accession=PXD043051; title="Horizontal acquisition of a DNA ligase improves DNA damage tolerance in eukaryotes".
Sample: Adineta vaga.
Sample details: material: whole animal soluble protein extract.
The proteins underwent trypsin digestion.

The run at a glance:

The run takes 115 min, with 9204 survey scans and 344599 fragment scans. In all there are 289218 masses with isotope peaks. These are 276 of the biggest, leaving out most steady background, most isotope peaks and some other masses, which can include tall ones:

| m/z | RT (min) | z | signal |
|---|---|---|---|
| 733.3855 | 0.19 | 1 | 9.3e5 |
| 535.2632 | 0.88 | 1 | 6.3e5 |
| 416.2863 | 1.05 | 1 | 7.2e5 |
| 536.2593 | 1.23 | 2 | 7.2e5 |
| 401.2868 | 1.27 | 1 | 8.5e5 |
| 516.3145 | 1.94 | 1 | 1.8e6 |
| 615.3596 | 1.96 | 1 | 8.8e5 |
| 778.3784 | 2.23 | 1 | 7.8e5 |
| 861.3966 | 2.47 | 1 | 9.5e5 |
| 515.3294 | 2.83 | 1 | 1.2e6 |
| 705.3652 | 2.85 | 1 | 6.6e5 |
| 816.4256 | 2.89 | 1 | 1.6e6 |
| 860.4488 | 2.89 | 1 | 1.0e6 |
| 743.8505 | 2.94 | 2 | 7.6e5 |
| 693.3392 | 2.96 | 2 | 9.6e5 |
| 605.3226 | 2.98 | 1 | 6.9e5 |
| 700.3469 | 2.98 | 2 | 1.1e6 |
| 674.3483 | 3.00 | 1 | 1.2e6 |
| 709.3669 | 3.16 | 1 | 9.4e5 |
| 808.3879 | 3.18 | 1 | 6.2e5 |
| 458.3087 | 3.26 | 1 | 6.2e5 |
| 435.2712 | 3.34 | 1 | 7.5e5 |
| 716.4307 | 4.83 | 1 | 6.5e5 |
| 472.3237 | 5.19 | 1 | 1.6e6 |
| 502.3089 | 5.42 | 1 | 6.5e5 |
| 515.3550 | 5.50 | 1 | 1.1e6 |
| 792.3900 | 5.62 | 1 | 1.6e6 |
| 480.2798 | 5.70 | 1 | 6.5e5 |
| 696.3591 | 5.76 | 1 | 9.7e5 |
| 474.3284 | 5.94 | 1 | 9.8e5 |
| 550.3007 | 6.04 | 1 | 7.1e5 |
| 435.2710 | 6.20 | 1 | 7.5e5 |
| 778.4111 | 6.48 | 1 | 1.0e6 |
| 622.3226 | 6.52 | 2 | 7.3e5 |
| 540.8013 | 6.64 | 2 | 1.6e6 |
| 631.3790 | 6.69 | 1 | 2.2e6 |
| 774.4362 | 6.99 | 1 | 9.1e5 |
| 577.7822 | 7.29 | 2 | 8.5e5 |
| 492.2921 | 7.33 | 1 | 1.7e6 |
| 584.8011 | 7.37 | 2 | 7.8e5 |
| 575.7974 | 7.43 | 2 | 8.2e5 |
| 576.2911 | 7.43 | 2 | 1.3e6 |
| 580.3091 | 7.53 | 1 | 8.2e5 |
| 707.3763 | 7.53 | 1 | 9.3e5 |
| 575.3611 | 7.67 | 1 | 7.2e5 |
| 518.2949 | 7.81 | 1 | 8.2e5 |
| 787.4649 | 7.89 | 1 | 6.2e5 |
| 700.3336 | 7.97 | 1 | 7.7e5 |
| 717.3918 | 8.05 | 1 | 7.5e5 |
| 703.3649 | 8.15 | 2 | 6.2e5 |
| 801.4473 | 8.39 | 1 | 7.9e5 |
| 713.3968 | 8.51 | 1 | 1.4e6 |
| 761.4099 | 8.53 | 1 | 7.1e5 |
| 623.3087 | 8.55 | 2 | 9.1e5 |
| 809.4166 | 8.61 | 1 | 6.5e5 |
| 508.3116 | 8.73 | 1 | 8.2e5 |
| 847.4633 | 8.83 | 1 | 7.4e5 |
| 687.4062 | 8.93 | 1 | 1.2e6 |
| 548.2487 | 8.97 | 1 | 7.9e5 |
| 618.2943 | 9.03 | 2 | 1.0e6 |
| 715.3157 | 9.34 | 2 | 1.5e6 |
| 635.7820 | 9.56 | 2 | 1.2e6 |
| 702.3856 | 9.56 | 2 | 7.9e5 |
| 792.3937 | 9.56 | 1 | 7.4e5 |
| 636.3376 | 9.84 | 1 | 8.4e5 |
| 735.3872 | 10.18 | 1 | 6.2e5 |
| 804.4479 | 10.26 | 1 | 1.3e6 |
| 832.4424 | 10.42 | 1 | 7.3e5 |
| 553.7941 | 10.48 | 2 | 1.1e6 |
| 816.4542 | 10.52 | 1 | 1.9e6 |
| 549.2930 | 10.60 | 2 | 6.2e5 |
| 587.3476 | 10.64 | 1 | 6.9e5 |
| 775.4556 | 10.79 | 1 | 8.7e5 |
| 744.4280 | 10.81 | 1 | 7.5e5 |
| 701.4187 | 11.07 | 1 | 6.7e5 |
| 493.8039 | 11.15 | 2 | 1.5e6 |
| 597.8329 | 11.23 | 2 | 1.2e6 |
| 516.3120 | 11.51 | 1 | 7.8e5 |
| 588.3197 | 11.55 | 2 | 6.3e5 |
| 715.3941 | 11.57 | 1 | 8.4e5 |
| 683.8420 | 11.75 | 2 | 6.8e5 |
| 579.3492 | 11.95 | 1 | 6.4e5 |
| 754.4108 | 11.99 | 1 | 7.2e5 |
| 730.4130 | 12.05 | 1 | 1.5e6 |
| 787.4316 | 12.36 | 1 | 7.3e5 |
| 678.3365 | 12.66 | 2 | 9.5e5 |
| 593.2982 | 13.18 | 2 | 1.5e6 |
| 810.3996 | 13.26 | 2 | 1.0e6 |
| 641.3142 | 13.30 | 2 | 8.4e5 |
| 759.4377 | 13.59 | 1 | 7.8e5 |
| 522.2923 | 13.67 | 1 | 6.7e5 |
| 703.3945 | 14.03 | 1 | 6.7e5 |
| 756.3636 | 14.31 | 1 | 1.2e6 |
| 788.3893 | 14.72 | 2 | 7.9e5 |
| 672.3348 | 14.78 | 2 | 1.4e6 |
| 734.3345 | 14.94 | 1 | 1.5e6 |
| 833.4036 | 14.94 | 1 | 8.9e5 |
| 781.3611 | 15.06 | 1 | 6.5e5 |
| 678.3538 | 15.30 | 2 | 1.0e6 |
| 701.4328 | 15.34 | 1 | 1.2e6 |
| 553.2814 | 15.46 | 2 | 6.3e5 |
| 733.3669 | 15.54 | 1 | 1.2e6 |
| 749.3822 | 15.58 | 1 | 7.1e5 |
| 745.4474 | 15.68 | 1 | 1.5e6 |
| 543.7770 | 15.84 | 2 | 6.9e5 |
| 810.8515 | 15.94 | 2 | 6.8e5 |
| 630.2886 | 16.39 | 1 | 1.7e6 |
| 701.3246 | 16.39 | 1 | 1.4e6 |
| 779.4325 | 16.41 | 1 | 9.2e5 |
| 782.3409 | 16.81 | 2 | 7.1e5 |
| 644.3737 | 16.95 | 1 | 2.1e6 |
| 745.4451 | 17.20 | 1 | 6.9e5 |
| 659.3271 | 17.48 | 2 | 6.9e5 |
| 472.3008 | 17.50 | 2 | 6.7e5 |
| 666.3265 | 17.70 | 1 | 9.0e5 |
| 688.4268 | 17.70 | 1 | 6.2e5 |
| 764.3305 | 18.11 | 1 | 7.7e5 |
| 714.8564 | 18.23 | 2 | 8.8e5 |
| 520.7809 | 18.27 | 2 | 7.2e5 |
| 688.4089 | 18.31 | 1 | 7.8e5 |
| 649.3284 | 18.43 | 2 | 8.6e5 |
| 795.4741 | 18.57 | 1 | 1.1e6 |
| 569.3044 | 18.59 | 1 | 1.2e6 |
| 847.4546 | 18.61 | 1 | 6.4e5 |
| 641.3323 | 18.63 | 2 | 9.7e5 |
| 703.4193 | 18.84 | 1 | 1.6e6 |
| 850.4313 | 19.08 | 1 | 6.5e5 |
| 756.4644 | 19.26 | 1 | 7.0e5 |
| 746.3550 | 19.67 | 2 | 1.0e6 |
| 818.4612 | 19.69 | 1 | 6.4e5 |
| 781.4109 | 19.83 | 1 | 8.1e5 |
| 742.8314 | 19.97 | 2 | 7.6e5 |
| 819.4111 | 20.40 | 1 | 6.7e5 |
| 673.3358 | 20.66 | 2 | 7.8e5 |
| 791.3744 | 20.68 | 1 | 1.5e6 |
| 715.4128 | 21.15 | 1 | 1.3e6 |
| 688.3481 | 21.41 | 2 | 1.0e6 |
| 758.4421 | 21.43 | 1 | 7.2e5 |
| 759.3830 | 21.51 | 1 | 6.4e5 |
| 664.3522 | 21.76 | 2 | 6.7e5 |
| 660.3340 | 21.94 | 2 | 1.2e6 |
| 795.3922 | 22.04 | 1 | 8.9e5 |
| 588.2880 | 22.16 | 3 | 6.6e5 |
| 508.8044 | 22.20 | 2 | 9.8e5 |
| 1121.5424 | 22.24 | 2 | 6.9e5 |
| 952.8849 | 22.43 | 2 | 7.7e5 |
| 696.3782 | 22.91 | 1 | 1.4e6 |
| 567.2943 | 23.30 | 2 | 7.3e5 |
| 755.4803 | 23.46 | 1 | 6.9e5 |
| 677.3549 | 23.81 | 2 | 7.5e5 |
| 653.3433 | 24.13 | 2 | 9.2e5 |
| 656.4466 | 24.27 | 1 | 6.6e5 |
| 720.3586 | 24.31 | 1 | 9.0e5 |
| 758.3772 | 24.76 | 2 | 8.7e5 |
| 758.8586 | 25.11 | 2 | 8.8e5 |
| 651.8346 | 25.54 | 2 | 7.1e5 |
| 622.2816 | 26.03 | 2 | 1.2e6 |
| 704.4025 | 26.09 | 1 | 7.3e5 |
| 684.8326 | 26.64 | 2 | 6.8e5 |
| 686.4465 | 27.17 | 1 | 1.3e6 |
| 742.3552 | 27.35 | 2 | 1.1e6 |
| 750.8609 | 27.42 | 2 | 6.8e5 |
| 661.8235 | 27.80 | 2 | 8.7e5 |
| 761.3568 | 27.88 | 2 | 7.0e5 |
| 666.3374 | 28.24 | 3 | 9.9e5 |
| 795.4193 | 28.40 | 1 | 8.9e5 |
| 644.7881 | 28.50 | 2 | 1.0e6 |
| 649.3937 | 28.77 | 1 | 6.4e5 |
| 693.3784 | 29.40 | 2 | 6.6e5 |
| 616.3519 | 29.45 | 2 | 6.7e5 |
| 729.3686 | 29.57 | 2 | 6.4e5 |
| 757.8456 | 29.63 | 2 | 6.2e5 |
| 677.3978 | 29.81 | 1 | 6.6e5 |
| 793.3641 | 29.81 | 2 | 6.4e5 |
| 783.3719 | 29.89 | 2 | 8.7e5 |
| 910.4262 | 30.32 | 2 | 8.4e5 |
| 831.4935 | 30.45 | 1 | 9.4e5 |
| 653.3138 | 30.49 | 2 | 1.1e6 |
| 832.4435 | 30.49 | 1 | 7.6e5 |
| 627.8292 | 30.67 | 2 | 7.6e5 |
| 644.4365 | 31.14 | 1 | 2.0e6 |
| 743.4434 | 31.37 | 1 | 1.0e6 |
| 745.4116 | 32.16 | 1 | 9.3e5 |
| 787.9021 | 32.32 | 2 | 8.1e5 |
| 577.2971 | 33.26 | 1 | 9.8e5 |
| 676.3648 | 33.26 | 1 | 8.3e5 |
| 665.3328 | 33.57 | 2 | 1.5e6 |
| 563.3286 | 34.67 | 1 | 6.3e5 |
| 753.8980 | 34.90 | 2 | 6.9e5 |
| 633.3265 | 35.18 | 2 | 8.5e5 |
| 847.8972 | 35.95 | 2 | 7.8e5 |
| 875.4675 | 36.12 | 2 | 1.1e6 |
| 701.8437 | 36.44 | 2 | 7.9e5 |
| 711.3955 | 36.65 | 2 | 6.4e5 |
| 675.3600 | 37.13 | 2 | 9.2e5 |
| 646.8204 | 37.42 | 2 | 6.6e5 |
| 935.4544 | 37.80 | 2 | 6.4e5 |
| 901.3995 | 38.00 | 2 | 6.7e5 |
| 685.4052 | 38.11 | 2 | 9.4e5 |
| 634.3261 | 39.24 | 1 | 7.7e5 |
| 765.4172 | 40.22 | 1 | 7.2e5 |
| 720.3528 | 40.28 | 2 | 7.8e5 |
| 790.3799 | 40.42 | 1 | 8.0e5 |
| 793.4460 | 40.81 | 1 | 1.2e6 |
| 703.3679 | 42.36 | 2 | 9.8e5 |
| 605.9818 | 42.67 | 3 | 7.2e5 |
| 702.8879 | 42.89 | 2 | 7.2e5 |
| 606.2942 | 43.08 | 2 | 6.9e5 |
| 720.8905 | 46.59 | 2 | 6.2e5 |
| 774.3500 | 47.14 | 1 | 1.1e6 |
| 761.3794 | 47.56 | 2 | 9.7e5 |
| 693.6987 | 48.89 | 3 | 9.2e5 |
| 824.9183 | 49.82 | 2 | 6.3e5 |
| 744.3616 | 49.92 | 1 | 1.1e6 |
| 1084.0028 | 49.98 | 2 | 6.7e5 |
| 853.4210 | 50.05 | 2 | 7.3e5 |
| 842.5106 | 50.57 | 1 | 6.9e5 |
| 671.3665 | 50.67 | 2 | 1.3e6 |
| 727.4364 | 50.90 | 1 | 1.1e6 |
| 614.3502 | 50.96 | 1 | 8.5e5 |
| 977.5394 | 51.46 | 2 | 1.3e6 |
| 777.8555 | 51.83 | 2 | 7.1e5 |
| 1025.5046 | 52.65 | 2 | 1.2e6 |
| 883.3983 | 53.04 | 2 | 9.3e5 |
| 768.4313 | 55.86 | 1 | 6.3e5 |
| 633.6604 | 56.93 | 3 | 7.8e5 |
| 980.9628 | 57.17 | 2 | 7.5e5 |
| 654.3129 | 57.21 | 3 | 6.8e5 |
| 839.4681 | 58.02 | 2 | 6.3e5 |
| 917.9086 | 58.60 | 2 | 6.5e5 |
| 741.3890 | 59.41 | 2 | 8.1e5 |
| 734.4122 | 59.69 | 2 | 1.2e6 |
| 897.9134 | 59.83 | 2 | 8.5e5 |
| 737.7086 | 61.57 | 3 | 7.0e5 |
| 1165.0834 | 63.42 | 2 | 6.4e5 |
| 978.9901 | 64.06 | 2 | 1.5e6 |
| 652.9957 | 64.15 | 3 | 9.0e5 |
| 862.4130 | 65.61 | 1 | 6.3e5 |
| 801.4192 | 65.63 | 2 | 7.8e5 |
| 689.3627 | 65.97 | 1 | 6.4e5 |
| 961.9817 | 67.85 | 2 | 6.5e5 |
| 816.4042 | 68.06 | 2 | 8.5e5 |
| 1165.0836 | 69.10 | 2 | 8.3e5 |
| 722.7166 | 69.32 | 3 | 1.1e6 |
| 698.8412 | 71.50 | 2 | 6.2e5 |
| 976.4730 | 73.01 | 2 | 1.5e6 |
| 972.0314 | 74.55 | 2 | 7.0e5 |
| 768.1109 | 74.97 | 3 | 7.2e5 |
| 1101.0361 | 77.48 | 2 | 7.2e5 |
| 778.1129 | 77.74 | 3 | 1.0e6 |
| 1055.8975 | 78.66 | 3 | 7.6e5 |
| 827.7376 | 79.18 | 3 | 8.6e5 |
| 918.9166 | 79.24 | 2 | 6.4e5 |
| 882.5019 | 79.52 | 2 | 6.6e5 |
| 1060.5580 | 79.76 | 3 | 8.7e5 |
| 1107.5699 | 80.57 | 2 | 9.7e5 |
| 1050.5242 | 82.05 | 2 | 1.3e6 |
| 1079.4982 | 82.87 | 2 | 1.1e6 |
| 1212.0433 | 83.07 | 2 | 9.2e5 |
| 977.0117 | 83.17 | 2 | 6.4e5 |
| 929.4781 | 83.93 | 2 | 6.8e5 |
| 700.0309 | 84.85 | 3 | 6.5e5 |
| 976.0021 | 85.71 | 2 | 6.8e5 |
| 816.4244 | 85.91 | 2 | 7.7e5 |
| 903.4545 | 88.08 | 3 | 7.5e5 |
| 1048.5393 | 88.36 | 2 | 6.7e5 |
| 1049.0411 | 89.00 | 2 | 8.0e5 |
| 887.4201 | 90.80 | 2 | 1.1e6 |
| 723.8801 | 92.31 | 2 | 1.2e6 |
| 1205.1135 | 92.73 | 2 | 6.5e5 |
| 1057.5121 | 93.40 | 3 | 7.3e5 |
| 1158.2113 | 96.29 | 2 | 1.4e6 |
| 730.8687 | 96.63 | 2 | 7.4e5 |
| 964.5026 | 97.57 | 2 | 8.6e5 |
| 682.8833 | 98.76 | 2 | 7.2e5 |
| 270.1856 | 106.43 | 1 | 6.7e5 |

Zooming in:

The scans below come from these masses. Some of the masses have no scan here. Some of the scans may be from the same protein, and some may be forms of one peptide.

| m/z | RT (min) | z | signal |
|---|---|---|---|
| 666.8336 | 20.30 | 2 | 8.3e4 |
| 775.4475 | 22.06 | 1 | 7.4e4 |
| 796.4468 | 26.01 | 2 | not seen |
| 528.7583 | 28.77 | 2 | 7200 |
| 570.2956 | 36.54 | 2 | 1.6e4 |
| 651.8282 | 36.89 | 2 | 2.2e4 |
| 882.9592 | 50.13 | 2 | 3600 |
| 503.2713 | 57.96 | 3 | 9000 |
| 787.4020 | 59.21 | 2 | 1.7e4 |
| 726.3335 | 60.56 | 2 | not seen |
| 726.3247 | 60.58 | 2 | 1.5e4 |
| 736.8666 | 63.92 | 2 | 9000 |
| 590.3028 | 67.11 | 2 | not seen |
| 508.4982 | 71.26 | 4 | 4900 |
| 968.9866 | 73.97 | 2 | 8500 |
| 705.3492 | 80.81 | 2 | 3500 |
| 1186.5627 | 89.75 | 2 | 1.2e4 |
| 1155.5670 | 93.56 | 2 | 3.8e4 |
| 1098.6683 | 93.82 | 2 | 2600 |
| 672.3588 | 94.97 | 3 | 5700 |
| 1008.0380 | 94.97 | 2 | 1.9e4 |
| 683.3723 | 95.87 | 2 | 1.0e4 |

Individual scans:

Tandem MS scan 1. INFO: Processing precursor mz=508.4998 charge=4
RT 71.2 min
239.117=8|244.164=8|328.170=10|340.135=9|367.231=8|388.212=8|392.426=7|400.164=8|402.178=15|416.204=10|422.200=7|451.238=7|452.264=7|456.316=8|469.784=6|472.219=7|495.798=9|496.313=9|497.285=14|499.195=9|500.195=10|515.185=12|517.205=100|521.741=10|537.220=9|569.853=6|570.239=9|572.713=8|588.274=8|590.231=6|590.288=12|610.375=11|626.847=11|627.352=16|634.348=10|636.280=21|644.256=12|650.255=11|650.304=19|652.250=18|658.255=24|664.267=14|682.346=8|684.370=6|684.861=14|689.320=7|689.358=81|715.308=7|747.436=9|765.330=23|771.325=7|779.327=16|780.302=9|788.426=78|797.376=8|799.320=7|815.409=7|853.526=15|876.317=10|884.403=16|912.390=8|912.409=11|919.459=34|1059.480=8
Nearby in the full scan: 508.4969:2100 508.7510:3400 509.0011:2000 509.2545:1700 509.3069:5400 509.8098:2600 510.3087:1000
Peaks accounted for:
239.12  b2
244.16  y2
388.21  int HHL
400.16  int DFH
402.18  b3
456.32  y4
495.80  y8++
497.29  int HLFV
499.20  b4-H2O
515.19  int DDFH
517.21  b4
537.22  int DFHH
626.85  y10++
627.35  y10++ 13C
636.28  a5
658.26  b10++
664.27  b5
684.37  y11++
779.33  b12-H2O++
815.41  y13++
853.53  y7
876.32  b7-H2O
Ranking: {"HTYDFDDFHHLFVLPK": "very strong"}
Protein: Trafficking protein particle complex subunit 13-like protein (EDS130_LOCUS66, A0A815XB35, Adineta ricciae)

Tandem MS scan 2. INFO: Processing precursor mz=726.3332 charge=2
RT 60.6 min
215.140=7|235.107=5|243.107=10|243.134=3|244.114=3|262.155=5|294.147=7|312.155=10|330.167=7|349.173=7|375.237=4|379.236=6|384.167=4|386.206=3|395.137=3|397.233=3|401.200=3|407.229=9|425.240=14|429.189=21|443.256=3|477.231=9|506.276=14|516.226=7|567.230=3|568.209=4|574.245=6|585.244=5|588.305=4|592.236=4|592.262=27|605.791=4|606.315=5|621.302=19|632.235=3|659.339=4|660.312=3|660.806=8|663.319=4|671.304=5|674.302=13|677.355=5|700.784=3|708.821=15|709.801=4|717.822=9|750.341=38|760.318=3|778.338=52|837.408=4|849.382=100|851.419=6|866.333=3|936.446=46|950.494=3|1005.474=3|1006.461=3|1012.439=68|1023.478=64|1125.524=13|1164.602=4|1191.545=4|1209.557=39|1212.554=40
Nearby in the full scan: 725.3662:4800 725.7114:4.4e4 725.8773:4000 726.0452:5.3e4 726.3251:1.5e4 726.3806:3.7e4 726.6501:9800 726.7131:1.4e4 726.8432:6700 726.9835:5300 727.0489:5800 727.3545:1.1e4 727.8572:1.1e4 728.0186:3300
Peaks accounted for:
243.11  b2
262.16  y2
375.24  y3
429.19  b3
506.28  y4
516.23  b4
585.24  b5-H2O
621.30  y5
660.31  y11-H2O++
660.81  y11-NH3++
717.82  precursor-NH3++
750.34  y6
936.45  y8
1005.47  y9-H2O
1006.46  y9-NH3
1023.48  y9
1191.55  y10-H2O
1209.56  y10
Ranking: {"NQWSSVEDMISR": "very strong"}
Protein: AB hydrolase-1 domain-containing protein (EDS130_LOCUS85, A0A815P597, Adineta ricciae)

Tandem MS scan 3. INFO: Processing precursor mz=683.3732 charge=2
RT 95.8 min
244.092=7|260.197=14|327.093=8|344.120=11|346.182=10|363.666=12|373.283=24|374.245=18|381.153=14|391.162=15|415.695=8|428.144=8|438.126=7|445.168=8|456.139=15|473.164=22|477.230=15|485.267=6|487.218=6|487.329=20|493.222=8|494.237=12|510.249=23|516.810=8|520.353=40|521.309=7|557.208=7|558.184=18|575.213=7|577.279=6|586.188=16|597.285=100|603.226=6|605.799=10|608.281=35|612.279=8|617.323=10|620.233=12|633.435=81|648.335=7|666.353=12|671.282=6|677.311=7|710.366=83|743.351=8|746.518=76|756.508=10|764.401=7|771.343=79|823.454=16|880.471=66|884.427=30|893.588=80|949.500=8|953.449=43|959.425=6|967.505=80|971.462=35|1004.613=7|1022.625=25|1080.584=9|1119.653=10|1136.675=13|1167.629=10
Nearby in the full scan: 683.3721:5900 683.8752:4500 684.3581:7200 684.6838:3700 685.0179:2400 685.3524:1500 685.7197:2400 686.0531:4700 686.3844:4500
Peaks accounted for:
260.20  y2
327.09  b3-NH3
344.12  b3
373.28  y3
374.25  int FLL
391.16  int NEF
445.17  a4
456.14  b4-NH3
473.16  b4
487.33  int LLFL
520.35  y4
620.23  b5
633.44  y5
746.52  y6
893.59  y7
1004.61  y8-H2O
1022.63  y8
1119.65  y9-NH3
1136.68  y9
Ranking: {"DNNEFLLFLLK": "very strong"}
Protein: DNA replication licensing factor MCM2 (EDS130_LOCUS37524, A0A815MMA5, Adineta ricciae)
Further peaks fit a co-eluting peptide: AGHDINYLSISGLLSMFGR (3+), giving b4 381.15, b5 494.24, y4 510.25, y5 597.29, b6 608.28, y6 710.37, b7 771.34, y7 823.45, y8 880.47, b8 884.43, y9 967.51, b9 971.46, y10 1080.58, y11 1167.63

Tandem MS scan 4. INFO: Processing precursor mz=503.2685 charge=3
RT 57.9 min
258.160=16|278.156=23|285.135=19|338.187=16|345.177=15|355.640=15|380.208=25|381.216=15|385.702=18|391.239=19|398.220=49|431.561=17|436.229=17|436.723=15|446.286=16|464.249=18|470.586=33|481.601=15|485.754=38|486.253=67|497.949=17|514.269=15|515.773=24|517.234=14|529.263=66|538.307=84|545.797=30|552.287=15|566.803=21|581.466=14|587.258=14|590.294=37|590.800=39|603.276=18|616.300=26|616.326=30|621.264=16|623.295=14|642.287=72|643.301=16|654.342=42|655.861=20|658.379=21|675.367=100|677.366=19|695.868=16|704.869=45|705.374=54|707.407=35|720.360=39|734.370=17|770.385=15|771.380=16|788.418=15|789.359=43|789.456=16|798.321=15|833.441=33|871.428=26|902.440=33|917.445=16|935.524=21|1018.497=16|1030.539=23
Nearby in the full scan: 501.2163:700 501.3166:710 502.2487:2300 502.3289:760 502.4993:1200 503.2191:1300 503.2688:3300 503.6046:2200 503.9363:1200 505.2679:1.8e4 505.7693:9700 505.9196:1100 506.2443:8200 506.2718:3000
Peaks accounted for:
278.16  y2
338.19  y5++
345.18  int TKD
391.24  y3
398.22  int FIH
485.75  b8++
529.26  int HFLM
538.31  y4
590.29  y9++
590.80  y9++ 13C
654.34  y10++
675.37  y5
695.87  y11-H2O++
704.87  y11++
705.37  y11++ 13C
720.36  b6
833.44  b7
935.52  y7
Ranking: {"VTKDEFIHFLMK": "very strong"}
Protein: 6-phosphofructokinase (VCS650_LOCUS13838, A0A814FL09, Adineta steineri)

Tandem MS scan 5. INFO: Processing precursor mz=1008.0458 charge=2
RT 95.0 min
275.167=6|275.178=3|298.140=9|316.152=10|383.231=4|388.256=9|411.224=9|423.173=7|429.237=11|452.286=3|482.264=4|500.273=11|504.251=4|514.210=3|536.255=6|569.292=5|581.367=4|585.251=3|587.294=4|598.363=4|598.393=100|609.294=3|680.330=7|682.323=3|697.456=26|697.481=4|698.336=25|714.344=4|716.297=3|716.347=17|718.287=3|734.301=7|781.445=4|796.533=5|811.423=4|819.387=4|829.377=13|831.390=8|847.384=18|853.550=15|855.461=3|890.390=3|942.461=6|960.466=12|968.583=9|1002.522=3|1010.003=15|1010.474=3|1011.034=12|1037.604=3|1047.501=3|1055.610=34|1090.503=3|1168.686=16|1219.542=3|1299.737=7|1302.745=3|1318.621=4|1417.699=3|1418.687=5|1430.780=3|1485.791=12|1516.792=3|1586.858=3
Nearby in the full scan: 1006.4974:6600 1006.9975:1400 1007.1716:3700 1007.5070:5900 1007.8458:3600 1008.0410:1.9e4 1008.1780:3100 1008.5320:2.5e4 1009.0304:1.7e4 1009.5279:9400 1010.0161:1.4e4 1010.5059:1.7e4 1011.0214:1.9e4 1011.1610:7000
Peaks accounted for:
275.17  y2
298.14  b3-H2O
316.15  b3
388.26  y3
411.22  b4-H2O
429.24  b4
452.29  int PLIQ
482.26  b5-H2O
500.27  b5
569.29  b6-H2O
581.37  y5-NH3
587.29  b6
598.39  y5
697.46  y6
698.34  b7-H2O
716.35  b7
796.53  y7
819.39  a8
829.38  b8-H2O
847.38  b8
853.55  y8
942.46  b9-H2O
960.47  b9
968.58  y9
1037.60  y10-H2O
1047.50  b10
1055.61  y10
1168.69  y11
1219.54  b12
1299.74  y12
1318.62  b13
1417.70  b14
1586.86  y15
Ranking: {"DLSIASEMISDGVVPLIQK": "very strong"}
Protein: Acetyl-CoA hydrolase (BJG266_LOCUS9104, A0A814E2B7, Adineta steineri)

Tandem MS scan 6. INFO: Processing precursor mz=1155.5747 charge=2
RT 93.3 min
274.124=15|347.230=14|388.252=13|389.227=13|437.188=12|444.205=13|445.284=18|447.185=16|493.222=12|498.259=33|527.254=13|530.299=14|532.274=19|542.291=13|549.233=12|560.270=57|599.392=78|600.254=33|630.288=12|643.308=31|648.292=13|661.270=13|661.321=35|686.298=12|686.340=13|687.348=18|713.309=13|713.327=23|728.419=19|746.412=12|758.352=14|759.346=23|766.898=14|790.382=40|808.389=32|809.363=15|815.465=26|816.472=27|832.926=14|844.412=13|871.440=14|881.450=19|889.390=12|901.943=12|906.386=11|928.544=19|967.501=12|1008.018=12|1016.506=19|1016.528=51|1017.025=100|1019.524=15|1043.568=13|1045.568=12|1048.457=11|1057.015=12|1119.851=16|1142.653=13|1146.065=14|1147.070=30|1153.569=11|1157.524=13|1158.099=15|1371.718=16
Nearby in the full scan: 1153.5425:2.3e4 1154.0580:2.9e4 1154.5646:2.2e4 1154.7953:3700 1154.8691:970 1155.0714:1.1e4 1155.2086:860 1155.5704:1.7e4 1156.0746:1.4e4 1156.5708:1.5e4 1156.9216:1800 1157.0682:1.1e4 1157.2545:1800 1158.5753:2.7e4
Peaks accounted for:
447.19  b4
530.30  int PALTF
532.27  a5
560.27  b5
599.39  y5
643.31  b6-H2O
661.32  b6
728.42  y6
790.38  b7-H2O
808.39  b7
815.47  y7
816.47  y7 13C
928.54  y8
1008.02  y18-NH3++
1016.53  y18++
1017.03  y18++ 13C
1043.57  y9
1142.65  y10
1147.07  precursor-NH3++
1371.72  y12
Ranking: {"YDPALTFMDNVDLSEPILTR": "very strong"}
Protein: DNA replication licensing factor MCM2 (EDS130_LOCUS37524, A0A815MMA5, Adineta ricciae)

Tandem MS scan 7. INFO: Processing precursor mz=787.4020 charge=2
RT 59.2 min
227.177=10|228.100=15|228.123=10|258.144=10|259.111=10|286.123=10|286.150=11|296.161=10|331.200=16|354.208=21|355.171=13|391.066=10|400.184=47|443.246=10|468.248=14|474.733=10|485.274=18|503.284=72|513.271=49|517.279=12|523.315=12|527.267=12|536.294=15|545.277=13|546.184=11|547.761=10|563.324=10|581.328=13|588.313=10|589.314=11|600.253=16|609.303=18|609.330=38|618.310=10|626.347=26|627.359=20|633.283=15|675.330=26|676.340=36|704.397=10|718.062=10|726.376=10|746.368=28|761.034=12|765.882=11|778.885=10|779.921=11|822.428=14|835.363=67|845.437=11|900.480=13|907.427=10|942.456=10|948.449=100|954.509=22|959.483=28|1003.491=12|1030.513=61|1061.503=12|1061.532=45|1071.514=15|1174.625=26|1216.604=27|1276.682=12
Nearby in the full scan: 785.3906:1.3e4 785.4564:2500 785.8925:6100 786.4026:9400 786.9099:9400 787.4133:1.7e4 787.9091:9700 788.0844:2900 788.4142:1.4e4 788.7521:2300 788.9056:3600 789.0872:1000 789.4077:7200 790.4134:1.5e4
Peaks accounted for:
227.18  int LL
258.14  a3
400.18  b4
474.73  y9++
485.27  y5-H2O
503.28  y5
513.27  b5
609.33  b6-NH3
618.31  y6
626.35  b6
675.33  y7
778.89  precursor-NH3++
835.36  y8
948.45  y9
1061.53  y10
1071.51  b10
1174.63  y11
Ranking: {"GDINLLLC[Carbamidomethyl]GDPSTAK": "very strong"}
Protein: a variant or close relative of DNA replication licensing factor MCM2 (EDS130_LOCUS37524, A0A815MMA5, Adineta ricciae)

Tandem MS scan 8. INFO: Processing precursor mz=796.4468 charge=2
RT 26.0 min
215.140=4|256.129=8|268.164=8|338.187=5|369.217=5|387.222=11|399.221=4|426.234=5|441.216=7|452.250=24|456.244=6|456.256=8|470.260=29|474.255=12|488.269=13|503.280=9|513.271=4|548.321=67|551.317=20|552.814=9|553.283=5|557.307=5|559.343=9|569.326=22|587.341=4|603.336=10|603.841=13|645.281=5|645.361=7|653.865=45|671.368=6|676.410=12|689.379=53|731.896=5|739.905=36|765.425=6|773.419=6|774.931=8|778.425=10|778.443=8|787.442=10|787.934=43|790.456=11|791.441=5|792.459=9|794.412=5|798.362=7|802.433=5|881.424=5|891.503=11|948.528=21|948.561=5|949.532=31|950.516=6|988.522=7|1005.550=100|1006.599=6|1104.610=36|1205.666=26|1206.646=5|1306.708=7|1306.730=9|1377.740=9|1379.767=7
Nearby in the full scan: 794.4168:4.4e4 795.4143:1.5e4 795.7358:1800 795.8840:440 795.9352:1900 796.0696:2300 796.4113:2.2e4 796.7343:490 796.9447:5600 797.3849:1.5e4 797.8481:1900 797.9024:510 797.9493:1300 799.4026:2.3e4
Peaks accounted for:
215.14  b2
338.19  y2
369.22  b4-H2O
387.22  b4
470.26  b5-H2O
488.27  b5
503.28  y9++
548.32  y4
552.81  y10++
559.34  a6
569.33  b6-H2O
587.34  b6
603.34  y11++
603.84  y11++ 13C
676.41  y5
689.38  y13++
739.91  y14++
773.42  y6-NH3
787.44  precursor-H2O++
787.93  precursor-NH3++
790.46  y6
802.43  b9
891.50  y7
948.53  y8
988.52  y9-NH3
1005.55  y9
1104.61  y10
1205.67  y11
1377.74  y13
Ranking: {"ITTATVGGTNKPLYR": "strong", "ITATTVGGTNKPLYR": "very weak"}
Protein: DNA replication licensing factor MCM2 (EDS130_LOCUS37524, A0A815MMA5, Adineta ricciae)

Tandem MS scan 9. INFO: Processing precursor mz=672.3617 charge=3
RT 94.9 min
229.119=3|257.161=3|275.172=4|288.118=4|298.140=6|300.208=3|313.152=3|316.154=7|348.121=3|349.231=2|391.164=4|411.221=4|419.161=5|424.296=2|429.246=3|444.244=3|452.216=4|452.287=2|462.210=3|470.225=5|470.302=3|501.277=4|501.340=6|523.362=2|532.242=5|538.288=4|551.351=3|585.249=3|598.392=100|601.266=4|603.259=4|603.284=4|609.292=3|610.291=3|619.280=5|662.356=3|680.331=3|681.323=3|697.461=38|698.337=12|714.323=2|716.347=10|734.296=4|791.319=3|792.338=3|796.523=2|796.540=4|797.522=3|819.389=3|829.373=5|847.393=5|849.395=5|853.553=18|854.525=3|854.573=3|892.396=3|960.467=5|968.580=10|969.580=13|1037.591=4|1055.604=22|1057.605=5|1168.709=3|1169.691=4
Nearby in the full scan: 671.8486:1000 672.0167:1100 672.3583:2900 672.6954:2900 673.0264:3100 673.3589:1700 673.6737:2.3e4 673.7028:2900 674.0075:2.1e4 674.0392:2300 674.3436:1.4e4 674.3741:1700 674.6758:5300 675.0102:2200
The same neutral mass as scan 5, in a different charge state and at about the same time. The peaks in common include that scan's y2, y5, y6, y7, y8, y9, y10 and y11.
Peaks accounted for:
229.12  b2
257.16  y2-H2O
275.17  y2
288.12  int ASE
298.14  b3-H2O
316.15  b3
348.12  int SEM
349.23  y6++
411.22  b4-H2O
419.16  int ASEM
452.29  int PLIQ
501.34  y4
598.39  y5
697.46  y6
698.34  b7-H2O
716.35  b7
796.52  y7
819.39  a8
829.37  b8-H2O
847.39  b8
853.55  y8
960.47  b9
968.58  y9
1037.59  y10-H2O
1055.60  y10
1168.71  y11
Ranking: {"DLSIASEMISDGVVPLIQK": "very strong"}
Protein: Acetyl-CoA hydrolase (BJG266_LOCUS9104, A0A814E2B7, Adineta steineri)

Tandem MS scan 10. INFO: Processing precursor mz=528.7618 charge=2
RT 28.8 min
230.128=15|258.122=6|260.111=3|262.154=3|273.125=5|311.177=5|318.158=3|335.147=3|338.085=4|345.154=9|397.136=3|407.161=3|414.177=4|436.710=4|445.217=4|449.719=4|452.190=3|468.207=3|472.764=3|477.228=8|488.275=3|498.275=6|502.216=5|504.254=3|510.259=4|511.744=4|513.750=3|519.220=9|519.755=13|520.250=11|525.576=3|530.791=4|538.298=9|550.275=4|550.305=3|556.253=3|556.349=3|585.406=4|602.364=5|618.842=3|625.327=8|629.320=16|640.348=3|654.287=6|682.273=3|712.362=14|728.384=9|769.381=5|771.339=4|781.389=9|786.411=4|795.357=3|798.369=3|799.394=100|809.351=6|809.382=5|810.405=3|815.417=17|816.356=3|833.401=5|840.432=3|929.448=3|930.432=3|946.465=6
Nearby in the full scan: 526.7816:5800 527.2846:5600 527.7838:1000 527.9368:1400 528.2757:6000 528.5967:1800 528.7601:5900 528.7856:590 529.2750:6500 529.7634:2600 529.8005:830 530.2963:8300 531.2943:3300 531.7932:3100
Peaks accounted for: none
Ranking: unassigned

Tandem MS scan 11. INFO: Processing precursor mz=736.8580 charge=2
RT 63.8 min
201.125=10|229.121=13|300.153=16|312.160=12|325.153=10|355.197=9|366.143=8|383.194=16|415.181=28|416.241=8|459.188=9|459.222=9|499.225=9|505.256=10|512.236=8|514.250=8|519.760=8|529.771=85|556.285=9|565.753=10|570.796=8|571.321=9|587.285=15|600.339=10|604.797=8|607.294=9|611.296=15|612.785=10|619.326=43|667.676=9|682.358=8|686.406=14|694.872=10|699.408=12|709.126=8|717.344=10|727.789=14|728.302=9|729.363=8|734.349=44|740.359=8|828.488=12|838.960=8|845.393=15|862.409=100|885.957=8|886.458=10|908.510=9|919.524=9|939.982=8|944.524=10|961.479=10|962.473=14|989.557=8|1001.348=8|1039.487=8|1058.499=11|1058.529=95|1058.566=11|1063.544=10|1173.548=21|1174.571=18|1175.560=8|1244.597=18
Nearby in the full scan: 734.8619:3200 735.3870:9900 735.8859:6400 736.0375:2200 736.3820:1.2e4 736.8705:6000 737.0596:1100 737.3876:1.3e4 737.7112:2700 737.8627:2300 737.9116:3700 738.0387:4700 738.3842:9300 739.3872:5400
Peaks accounted for:
201.13  a2
229.12  b2
300.15  b3
383.19  int ADPV
415.18  b4
512.24  b5
529.77  y9++
587.29  y10++
611.30  b6
619.33  y5
734.35  y6
845.39  y7-NH3
862.41  y7
961.48  y8
1058.53  y9
1173.55  y10
1244.60  y11
Ranking: {"DIADPVQDELMAR": "very strong"}
Protein: DNA replication licensing factor MCM2 (EDS130_LOCUS37524, A0A815MMA5, Adineta ricciae)

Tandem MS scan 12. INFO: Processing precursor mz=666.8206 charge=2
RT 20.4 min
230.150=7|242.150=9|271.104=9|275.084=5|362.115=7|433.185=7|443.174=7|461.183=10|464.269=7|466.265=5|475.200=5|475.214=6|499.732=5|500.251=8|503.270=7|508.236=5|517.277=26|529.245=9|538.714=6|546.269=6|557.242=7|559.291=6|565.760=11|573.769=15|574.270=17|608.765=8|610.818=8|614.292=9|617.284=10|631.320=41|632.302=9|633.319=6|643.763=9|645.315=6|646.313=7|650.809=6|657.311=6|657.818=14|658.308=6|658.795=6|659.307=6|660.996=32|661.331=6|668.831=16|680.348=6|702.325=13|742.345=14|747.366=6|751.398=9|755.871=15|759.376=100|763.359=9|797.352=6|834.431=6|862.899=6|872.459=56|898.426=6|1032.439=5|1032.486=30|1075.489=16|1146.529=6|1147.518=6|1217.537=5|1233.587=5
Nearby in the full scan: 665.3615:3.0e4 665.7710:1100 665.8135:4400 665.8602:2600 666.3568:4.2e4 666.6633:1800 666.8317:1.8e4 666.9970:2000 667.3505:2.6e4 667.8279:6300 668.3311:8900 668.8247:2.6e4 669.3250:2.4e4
Peaks accounted for:
242.15  int LQ
275.08  int NC[Carbamidomethyl]
362.12  int SNC[Carbamidomethyl]
433.19  a4
443.17  b4-H2O
461.18  b4
475.20  int SNC[Carbamidomethyl]L
500.25  y4-NH3
508.24  y8-NH3++
517.28  y4
546.27  a5
557.24  b5-NH3
573.77  y9++
574.27  b5
608.77  y10-NH3++
614.29  y5-NH3
617.28  y10++
631.32  y5
657.82  precursor-H2O++
658.31  precursor-NH3++
702.33  b6
742.35  y6-NH3
759.38  y6
872.46  y7
1032.49  y8
1146.53  y9
1233.59  y10
Ranking: {"VSNC[Carbamidomethyl]LQNDNIR": "very strong"}
Protein: DNA replication licensing factor MCM2 (EDS130_LOCUS37524, A0A815MMA5, Adineta ricciae)

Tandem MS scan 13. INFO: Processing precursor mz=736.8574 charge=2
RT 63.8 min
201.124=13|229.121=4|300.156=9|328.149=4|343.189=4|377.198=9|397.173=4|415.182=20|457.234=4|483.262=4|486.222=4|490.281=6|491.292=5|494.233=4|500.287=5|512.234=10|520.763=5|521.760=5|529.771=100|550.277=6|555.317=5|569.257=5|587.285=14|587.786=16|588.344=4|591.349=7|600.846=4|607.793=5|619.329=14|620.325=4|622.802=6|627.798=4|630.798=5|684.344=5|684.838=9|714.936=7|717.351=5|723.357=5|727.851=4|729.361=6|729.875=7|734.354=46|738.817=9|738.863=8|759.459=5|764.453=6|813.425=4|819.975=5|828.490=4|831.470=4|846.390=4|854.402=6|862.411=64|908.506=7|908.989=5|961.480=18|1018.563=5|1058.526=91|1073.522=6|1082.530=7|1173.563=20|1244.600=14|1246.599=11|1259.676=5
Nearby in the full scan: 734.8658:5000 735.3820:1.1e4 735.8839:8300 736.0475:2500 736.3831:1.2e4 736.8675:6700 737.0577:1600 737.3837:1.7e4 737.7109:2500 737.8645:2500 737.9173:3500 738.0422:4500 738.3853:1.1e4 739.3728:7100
Same precursor as scan 11 and at about the same time. Shared peaks include that scan's y6, y7, y8, y9, y9++, y10, y10++ and y11.
Peaks accounted for:
201.12  a2
229.12  b2
300.16  b3
377.20  y3
397.17  b4-H2O
415.18  b4
486.22  int QDEL
490.28  y4
494.23  b5-H2O
512.23  b5
520.76  y9-H2O++
529.77  y9++
569.26  int PVQDE
587.29  y10++
587.79  y10++ 13C
619.33  y5
622.80  y11++
727.85  precursor-H2O++
734.35  y6
854.40  b8
862.41  y7
961.48  y8
1058.53  y9
1173.56  y10
1244.60  y11
Ranking: {"DIADPVQDELMAR": "very strong"}
Protein: DNA replication licensing factor MCM2 (EDS130_LOCUS37524, A0A815MMA5, Adineta ricciae)

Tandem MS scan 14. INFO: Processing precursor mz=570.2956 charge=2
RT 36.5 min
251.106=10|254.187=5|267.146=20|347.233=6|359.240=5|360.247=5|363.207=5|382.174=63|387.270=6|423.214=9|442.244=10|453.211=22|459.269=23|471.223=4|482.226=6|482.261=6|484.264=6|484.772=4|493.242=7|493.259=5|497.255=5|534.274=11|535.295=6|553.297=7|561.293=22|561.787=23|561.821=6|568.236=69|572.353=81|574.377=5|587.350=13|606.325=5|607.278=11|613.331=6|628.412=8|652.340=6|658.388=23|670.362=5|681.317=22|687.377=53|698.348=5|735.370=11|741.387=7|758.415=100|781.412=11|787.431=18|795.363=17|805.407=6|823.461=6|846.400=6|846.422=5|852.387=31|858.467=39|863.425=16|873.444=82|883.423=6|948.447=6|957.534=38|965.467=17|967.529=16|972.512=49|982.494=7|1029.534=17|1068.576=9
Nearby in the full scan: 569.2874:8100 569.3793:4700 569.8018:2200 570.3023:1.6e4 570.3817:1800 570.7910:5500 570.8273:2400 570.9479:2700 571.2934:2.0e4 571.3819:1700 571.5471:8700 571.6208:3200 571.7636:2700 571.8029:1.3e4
Peaks accounted for: none
Ranking: no confident match

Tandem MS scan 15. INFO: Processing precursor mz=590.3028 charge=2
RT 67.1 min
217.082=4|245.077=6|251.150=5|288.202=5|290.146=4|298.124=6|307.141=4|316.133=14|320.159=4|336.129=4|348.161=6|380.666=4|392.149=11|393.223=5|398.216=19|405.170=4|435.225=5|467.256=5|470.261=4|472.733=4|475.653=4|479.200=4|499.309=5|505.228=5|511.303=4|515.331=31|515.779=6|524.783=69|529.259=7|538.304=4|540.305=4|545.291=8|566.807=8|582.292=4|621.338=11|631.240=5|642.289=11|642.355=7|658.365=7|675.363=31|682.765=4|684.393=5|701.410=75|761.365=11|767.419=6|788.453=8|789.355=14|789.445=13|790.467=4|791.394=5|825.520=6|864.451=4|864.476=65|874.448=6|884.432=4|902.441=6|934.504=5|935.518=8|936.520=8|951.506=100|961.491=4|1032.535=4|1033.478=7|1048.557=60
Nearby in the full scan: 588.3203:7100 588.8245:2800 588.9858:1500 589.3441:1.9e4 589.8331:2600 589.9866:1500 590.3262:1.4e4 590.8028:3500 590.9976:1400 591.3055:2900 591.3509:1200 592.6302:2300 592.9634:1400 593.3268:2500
Relative to scan 4, this peptide measures about 328.19 Da lighter. Recurring here: scan 4's y4, y5 and y7.
Peaks accounted for:
217.08  a2
245.08  b2
392.15  b3
505.23  b4
538.30  y4
642.29  b5
675.36  y5
761.37  a6
788.45  y6
789.36  b6
874.45  a7
884.43  b7-H2O
902.44  b7
935.52  y7
936.52  y7 13C
1033.48  b8
Ranking: {"DEFIHFLMK": "strong"}
Protein: 6-phosphofructokinase (VCS650_LOCUS13838, A0A814FL09, Adineta steineri)
Further peaks fit a co-eluting peptide: MPSYWNLLR (2+), giving y2 288.20, b3 316.13, b4 479.20, y4 515.33, y5 701.41, y6 864.48, y7 951.51, y8 1048.56

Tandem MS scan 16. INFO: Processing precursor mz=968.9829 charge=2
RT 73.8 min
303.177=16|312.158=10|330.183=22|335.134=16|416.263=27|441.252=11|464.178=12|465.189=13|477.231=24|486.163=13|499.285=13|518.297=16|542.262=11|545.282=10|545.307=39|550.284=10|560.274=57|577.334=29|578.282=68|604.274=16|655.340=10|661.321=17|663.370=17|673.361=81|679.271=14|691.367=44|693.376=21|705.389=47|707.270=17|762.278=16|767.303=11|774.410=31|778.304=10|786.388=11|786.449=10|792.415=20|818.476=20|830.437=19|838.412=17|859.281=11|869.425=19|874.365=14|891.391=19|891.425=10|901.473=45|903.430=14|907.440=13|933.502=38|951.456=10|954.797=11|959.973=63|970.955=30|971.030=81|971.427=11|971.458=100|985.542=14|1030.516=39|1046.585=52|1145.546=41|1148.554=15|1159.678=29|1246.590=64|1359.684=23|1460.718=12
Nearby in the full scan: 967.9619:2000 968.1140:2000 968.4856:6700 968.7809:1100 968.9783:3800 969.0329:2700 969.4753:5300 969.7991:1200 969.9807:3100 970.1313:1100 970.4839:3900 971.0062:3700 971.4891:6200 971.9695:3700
Peaks accounted for:
303.18  y2
330.18  b3-H2O
416.26  y3
477.23  b4
545.31  y4
550.28  a5
560.27  b5-H2O
578.28  b5
663.37  a6
673.36  y5
691.37  b6
774.41  b7-H2O
786.39  y13-H2O++
786.45  y6
792.42  b7
901.47  y7
903.43  y15-H2O++
907.44  b8
959.97  precursor-H2O++
1030.52  y8
1145.55  y9
1246.59  y10
1359.68  y11
1460.72  y12
Ranking: {"ISFETLTDEDIQEIQR": "weak", "ISFETLTDEDIQELQR": "weak"}
Protein: DNA replication licensing factor MCM2 (EDS130_LOCUS37524, A0A815MMA5, Adineta ricciae)

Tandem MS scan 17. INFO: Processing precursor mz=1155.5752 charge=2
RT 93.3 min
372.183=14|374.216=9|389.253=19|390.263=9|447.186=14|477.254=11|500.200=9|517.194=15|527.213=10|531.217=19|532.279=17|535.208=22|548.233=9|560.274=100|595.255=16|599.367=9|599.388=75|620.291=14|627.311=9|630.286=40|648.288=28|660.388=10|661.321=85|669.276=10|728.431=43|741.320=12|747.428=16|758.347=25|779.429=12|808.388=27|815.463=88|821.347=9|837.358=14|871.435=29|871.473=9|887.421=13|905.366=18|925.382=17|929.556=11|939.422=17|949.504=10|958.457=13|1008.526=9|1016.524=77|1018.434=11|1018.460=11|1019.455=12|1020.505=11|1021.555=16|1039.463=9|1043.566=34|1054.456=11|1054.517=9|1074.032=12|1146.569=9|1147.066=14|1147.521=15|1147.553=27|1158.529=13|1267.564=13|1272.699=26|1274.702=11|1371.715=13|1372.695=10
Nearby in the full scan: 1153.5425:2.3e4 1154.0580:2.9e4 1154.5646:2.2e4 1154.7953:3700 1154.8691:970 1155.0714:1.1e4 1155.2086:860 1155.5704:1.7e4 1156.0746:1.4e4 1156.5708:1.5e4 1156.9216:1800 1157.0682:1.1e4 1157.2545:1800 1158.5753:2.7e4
The same precursor as scan 6 and at about the same time. Shared peaks include scan 6's b6, b7, y5, y6, y7, y9, y12 and y18++.
Peaks accounted for:
389.25  y3
447.19  b4
532.28  a5
560.27  b5
599.39  y5
661.32  b6
728.43  y6
808.39  b7
815.46  y7
939.42  b8
1016.52  y18++
1043.57  y9
1054.46  b9
1074.03  y19++
1146.57  precursor-H2O++
1147.07  precursor-NH3++
1267.56  b11
1371.72  y12
Ranking: {"YDPALTFMDNVDLSEPILTR": "very strong"}
Protein: DNA replication licensing factor MCM2 (EDS130_LOCUS37524, A0A815MMA5, Adineta ricciae)
Further peaks fit a co-eluting peptide: WSGAEVQISDMSLEDYILGAK (2+), giving b5 531.22, b6 630.29, b7 758.35, y7 779.43, b8 871.44, b9 958.46, y9 1021.56

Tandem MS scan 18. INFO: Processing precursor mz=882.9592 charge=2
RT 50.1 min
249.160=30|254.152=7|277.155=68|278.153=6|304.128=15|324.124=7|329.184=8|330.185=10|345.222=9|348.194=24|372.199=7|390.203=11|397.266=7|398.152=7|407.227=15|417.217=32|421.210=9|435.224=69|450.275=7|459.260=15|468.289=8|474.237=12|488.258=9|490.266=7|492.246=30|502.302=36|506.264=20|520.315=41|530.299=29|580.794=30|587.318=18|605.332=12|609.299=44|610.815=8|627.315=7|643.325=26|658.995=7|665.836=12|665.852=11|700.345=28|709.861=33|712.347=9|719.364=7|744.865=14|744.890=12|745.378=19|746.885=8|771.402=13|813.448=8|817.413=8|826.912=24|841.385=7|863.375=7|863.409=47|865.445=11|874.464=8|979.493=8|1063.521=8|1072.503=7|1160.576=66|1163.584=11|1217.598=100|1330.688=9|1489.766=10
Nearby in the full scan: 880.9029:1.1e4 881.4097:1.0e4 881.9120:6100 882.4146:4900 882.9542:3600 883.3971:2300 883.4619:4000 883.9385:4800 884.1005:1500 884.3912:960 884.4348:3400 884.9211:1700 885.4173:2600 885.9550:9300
Peaks accounted for:
249.16  a2
277.16  b2
329.18  int ASIG
330.19  b3-H2O
348.19  b3
398.15  int HEM
407.23  a4
417.22  b4-H2O
421.21  int SIYG
435.22  b4
488.26  y4-H2O
506.26  y4
530.30  b5-H2O
580.79  y10++
587.32  b6-H2O
605.33  b6
609.30  y11++
643.33  y5
665.85  y12++
700.35  y6
744.89  y14++
771.40  b8-H2O
817.41  y15-H2O++
863.41  y7
1063.52  y9
1160.58  y10
1217.60  y11
1330.69  y12
Ranking: {"IYASIGPSIYGHEMVK": "very strong"}
Protein: a variant or close relative of DNA replication licensing factor MCM2 (EDS130_LOCUS37524, A0A815MMA5, Adineta ricciae)

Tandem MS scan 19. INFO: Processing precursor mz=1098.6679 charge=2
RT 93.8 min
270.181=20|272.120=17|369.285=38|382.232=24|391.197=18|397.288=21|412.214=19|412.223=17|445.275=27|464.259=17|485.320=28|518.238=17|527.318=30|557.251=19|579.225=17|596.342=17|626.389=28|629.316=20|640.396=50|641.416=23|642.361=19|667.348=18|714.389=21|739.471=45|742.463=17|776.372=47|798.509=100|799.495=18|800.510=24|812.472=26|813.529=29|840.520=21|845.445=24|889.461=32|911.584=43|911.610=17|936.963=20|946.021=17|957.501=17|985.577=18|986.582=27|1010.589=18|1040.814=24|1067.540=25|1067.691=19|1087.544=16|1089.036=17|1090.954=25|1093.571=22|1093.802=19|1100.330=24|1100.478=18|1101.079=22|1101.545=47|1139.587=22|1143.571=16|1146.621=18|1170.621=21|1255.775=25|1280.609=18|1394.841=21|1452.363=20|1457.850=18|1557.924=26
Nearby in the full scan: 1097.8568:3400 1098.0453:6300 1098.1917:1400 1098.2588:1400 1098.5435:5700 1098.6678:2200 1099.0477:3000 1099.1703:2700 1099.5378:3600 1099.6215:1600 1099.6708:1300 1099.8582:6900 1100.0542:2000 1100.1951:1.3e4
Peaks accounted for:
270.18  int GVL
369.29  a4
397.29  b4
640.40  b7
739.47  b8
798.51  y7
840.52  b9
911.58  y8
985.58  y20++
1010.59  b11-H2O
1067.69  y10
1255.78  y12
1457.85  y14
Ranking: {"LIGISGVVTTSTGVLPQLSIIK": "strong"}
Protein: DNA replication licensing factor MCM2 (EDS130_LOCUS37524, A0A815MMA5, Adineta ricciae)

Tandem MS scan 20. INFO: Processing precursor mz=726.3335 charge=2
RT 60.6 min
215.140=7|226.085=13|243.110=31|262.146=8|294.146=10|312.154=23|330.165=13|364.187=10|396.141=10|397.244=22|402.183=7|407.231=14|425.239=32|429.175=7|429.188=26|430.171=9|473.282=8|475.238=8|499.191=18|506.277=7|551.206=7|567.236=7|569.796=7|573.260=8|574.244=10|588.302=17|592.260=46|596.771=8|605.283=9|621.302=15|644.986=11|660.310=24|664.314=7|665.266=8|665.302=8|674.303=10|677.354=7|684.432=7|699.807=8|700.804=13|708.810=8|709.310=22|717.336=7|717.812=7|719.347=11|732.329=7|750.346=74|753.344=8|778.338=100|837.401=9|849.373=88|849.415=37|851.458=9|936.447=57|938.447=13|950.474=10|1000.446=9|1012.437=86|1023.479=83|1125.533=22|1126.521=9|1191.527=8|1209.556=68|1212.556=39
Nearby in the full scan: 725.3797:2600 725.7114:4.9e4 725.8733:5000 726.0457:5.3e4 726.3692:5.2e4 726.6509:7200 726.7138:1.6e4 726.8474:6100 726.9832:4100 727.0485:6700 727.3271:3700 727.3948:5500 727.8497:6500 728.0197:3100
Same precursor as scan 2 and at about the same time. The peaks in common include scan 2's b2, b3, y4, y5, y6, y8, y9 and y10.
Peaks accounted for:
226.09  b2-NH3
243.11  b2
429.19  b3
499.19  b4-NH3
506.28  y4
596.77  y10-NH3++
605.28  y10++
621.30  y5
660.31  y11-H2O++
717.34  precursor-H2O++
732.33  y6-H2O
750.35  y6
849.42  y7
936.45  y8
1023.48  y9
1209.56  y10
Ranking: {"NQWSSVEDMISR": "very strong"}
Protein: AB hydrolase-1 domain-containing protein (EDS130_LOCUS85, A0A815P597, Adineta ricciae)

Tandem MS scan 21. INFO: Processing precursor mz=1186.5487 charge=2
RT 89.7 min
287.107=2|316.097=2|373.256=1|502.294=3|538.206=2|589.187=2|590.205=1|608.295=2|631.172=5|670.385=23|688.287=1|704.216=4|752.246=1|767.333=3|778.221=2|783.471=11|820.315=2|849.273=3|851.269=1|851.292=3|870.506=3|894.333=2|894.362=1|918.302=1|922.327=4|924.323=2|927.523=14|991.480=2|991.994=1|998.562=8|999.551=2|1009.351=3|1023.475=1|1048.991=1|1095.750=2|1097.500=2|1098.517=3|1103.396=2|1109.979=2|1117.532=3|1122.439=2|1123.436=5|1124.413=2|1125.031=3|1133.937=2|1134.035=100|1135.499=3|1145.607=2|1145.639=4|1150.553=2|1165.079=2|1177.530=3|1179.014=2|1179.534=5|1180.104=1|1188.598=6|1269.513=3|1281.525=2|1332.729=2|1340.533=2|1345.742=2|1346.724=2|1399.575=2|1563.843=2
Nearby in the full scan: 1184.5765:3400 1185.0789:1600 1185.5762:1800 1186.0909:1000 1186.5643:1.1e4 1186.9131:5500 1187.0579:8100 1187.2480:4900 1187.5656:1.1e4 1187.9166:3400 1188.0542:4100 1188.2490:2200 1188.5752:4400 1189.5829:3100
Peaks accounted for: none
Ranking: unknown

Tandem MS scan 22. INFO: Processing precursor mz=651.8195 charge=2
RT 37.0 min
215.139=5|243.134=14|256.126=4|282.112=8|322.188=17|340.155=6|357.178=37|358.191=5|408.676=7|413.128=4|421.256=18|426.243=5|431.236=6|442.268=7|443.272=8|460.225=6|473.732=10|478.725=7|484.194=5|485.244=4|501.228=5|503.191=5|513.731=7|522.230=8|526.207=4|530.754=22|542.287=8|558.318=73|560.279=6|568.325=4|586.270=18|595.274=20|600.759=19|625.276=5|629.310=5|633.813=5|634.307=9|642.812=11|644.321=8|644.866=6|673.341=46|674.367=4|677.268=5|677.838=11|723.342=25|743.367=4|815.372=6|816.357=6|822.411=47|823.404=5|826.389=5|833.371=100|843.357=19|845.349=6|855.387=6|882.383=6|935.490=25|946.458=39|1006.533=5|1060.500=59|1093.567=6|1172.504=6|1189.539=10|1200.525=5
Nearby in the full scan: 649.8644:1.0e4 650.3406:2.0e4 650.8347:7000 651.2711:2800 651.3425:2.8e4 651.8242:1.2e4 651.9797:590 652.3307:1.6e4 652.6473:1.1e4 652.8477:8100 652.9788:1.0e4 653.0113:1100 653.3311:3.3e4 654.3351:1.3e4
Peaks accounted for:
215.14  a2
243.13  b2
322.19  y2
357.18  b3
408.68  y6-NH3++
421.26  y3
473.73  y7++
503.19  int NIC[Carbamidomethyl]D
526.21  int IC[Carbamidomethyl]DH
530.75  y8++
558.32  y4
586.27  y9-H2O++
595.27  y9++
642.81  precursor-H2O++
673.34  y5
833.37  y6
882.38  b7
946.46  y7
1060.50  y8
1189.54  y9
Ranking: {"LENIC[Carbamidomethyl]DHVFR": "very strong"}
Protein: a variant or close relative of 6-phosphofructokinase (VCS650_LOCUS13838, A0A814FL09, Adineta steineri)

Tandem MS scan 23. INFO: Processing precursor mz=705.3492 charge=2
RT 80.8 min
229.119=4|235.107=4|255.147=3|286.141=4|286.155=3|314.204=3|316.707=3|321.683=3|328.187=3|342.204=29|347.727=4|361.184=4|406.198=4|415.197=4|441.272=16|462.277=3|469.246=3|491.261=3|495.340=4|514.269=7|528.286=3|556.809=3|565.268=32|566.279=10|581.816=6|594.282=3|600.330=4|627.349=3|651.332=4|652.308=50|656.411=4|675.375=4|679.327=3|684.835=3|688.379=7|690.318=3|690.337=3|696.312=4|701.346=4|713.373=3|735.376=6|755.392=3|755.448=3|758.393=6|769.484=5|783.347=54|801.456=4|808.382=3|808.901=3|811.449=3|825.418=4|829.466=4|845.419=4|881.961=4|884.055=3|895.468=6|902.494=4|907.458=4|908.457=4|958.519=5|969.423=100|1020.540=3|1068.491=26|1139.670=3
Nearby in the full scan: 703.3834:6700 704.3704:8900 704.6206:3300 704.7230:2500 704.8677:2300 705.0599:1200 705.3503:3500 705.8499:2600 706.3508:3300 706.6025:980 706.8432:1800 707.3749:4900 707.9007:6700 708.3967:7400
Peaks accounted for:
229.12  b2
286.16  y2-H2O
314.20  a3
328.19  int DIV
342.20  b3
361.18  y3
441.27  b4
514.27  int DIVW
565.27  y5
627.35  b5
652.31  y6
758.39  b6
783.35  y7
845.42  b7
969.42  y8
1068.49  y9
Ranking: {"LDIVWMSGFGER": "very strong"}
Protein: Trafficking protein particle complex subunit 13-like protein (EDS130_LOCUS66, A0A815XB35, Adineta ricciae)

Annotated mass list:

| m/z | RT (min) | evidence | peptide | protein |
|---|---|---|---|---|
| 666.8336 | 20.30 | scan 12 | VSNC[Carbamidomethyl]LQNDNIR | DNA replication licensing factor MCM2 (A0A815MMA5) |
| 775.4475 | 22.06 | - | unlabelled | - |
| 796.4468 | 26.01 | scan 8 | ITTATVGGTNKPLYR | DNA replication licensing factor MCM2 (A0A815MMA5) |
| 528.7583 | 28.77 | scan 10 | unlabelled | - |
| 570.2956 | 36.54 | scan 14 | unlabelled | - |
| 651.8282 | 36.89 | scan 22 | LENIC[Carbamidomethyl]DHVFR | a variant or close relative of 6-phosphofructokinase (A0A814FL09) |
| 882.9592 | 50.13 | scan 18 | IYASIGPSIYGHEMVK | a variant or close relative of DNA replication licensing factor MCM2 (A0A815MMA5) |
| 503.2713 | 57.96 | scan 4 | VTKDEFIHFLMK | 6-phosphofructokinase (A0A814FL09) |
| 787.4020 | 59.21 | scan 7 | GDINLLLC[Carbamidomethyl]GDPSTAK | a variant or close relative of DNA replication licensing factor MCM2 (A0A815MMA5) |
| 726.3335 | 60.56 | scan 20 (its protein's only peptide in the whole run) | NQWSSVEDMISR | AB hydrolase-1 domain-containing protein (A0A815P597) (rests on one peptide) |
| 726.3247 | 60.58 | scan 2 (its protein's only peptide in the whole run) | NQWSSVEDMISR | AB hydrolase-1 domain-containing protein (A0A815P597) (rests on one peptide) |
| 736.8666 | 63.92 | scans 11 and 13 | DIADPVQDELMAR | DNA replication licensing factor MCM2 (A0A815MMA5) |
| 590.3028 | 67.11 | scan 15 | DEFIHFLMK | 6-phosphofructokinase (A0A814FL09) |
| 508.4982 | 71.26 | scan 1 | HTYDFDDFHHLFVLPK | Trafficking protein particle complex subunit 13-like protein (A0A815XB35) |
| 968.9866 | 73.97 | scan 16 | ISFETLTDEDIQEIQR (I or L uncertain) | DNA replication licensing factor MCM2 (A0A815MMA5) |
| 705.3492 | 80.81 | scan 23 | LDIVWMSGFGER | Trafficking protein particle complex subunit 13-like protein (A0A815XB35) |
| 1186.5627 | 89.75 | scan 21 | unlabelled | - |
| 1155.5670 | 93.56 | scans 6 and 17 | YDPALTFMDNVDLSEPILTR | DNA replication licensing factor MCM2 (A0A815MMA5) |
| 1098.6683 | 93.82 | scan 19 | LIGISGVVTTSTGVLPQLSIIK | DNA replication licensing factor MCM2 (A0A815MMA5) |
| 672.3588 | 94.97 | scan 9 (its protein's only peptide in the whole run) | DLSIASEMISDGVVPLIQK | Acetyl-CoA hydrolase (A0A814E2B7) (rests on one peptide) |
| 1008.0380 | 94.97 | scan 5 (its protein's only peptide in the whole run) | DLSIASEMISDGVVPLIQK | Acetyl-CoA hydrolase (A0A814E2B7) (rests on one peptide) |
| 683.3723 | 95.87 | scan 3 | DNNEFLLFLLK | DNA replication licensing factor MCM2 (A0A815MMA5) |

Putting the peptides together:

- Scans 1 and 23: 2 peptides of Trafficking protein particle complex subunit 13-like protein (EDS130_LOCUS66, A0A815XB35, Adineta ricciae). These scans cover residues 290-301 and 421-436 of its 439 residues.
- Scans 3, 6, 7, 8, 11, 12, 13, 16, 17, 18 and 19: 9 peptides of DNA replication licensing factor MCM2 (EDS130_LOCUS37524, A0A815MMA5, Adineta ricciae) or of its close relatives.
- Scans 4, 15 and 22: 3 peptides of 6-phosphofructokinase (VCS650_LOCUS13838, A0A814FL09, Adineta steineri) or of its close relatives.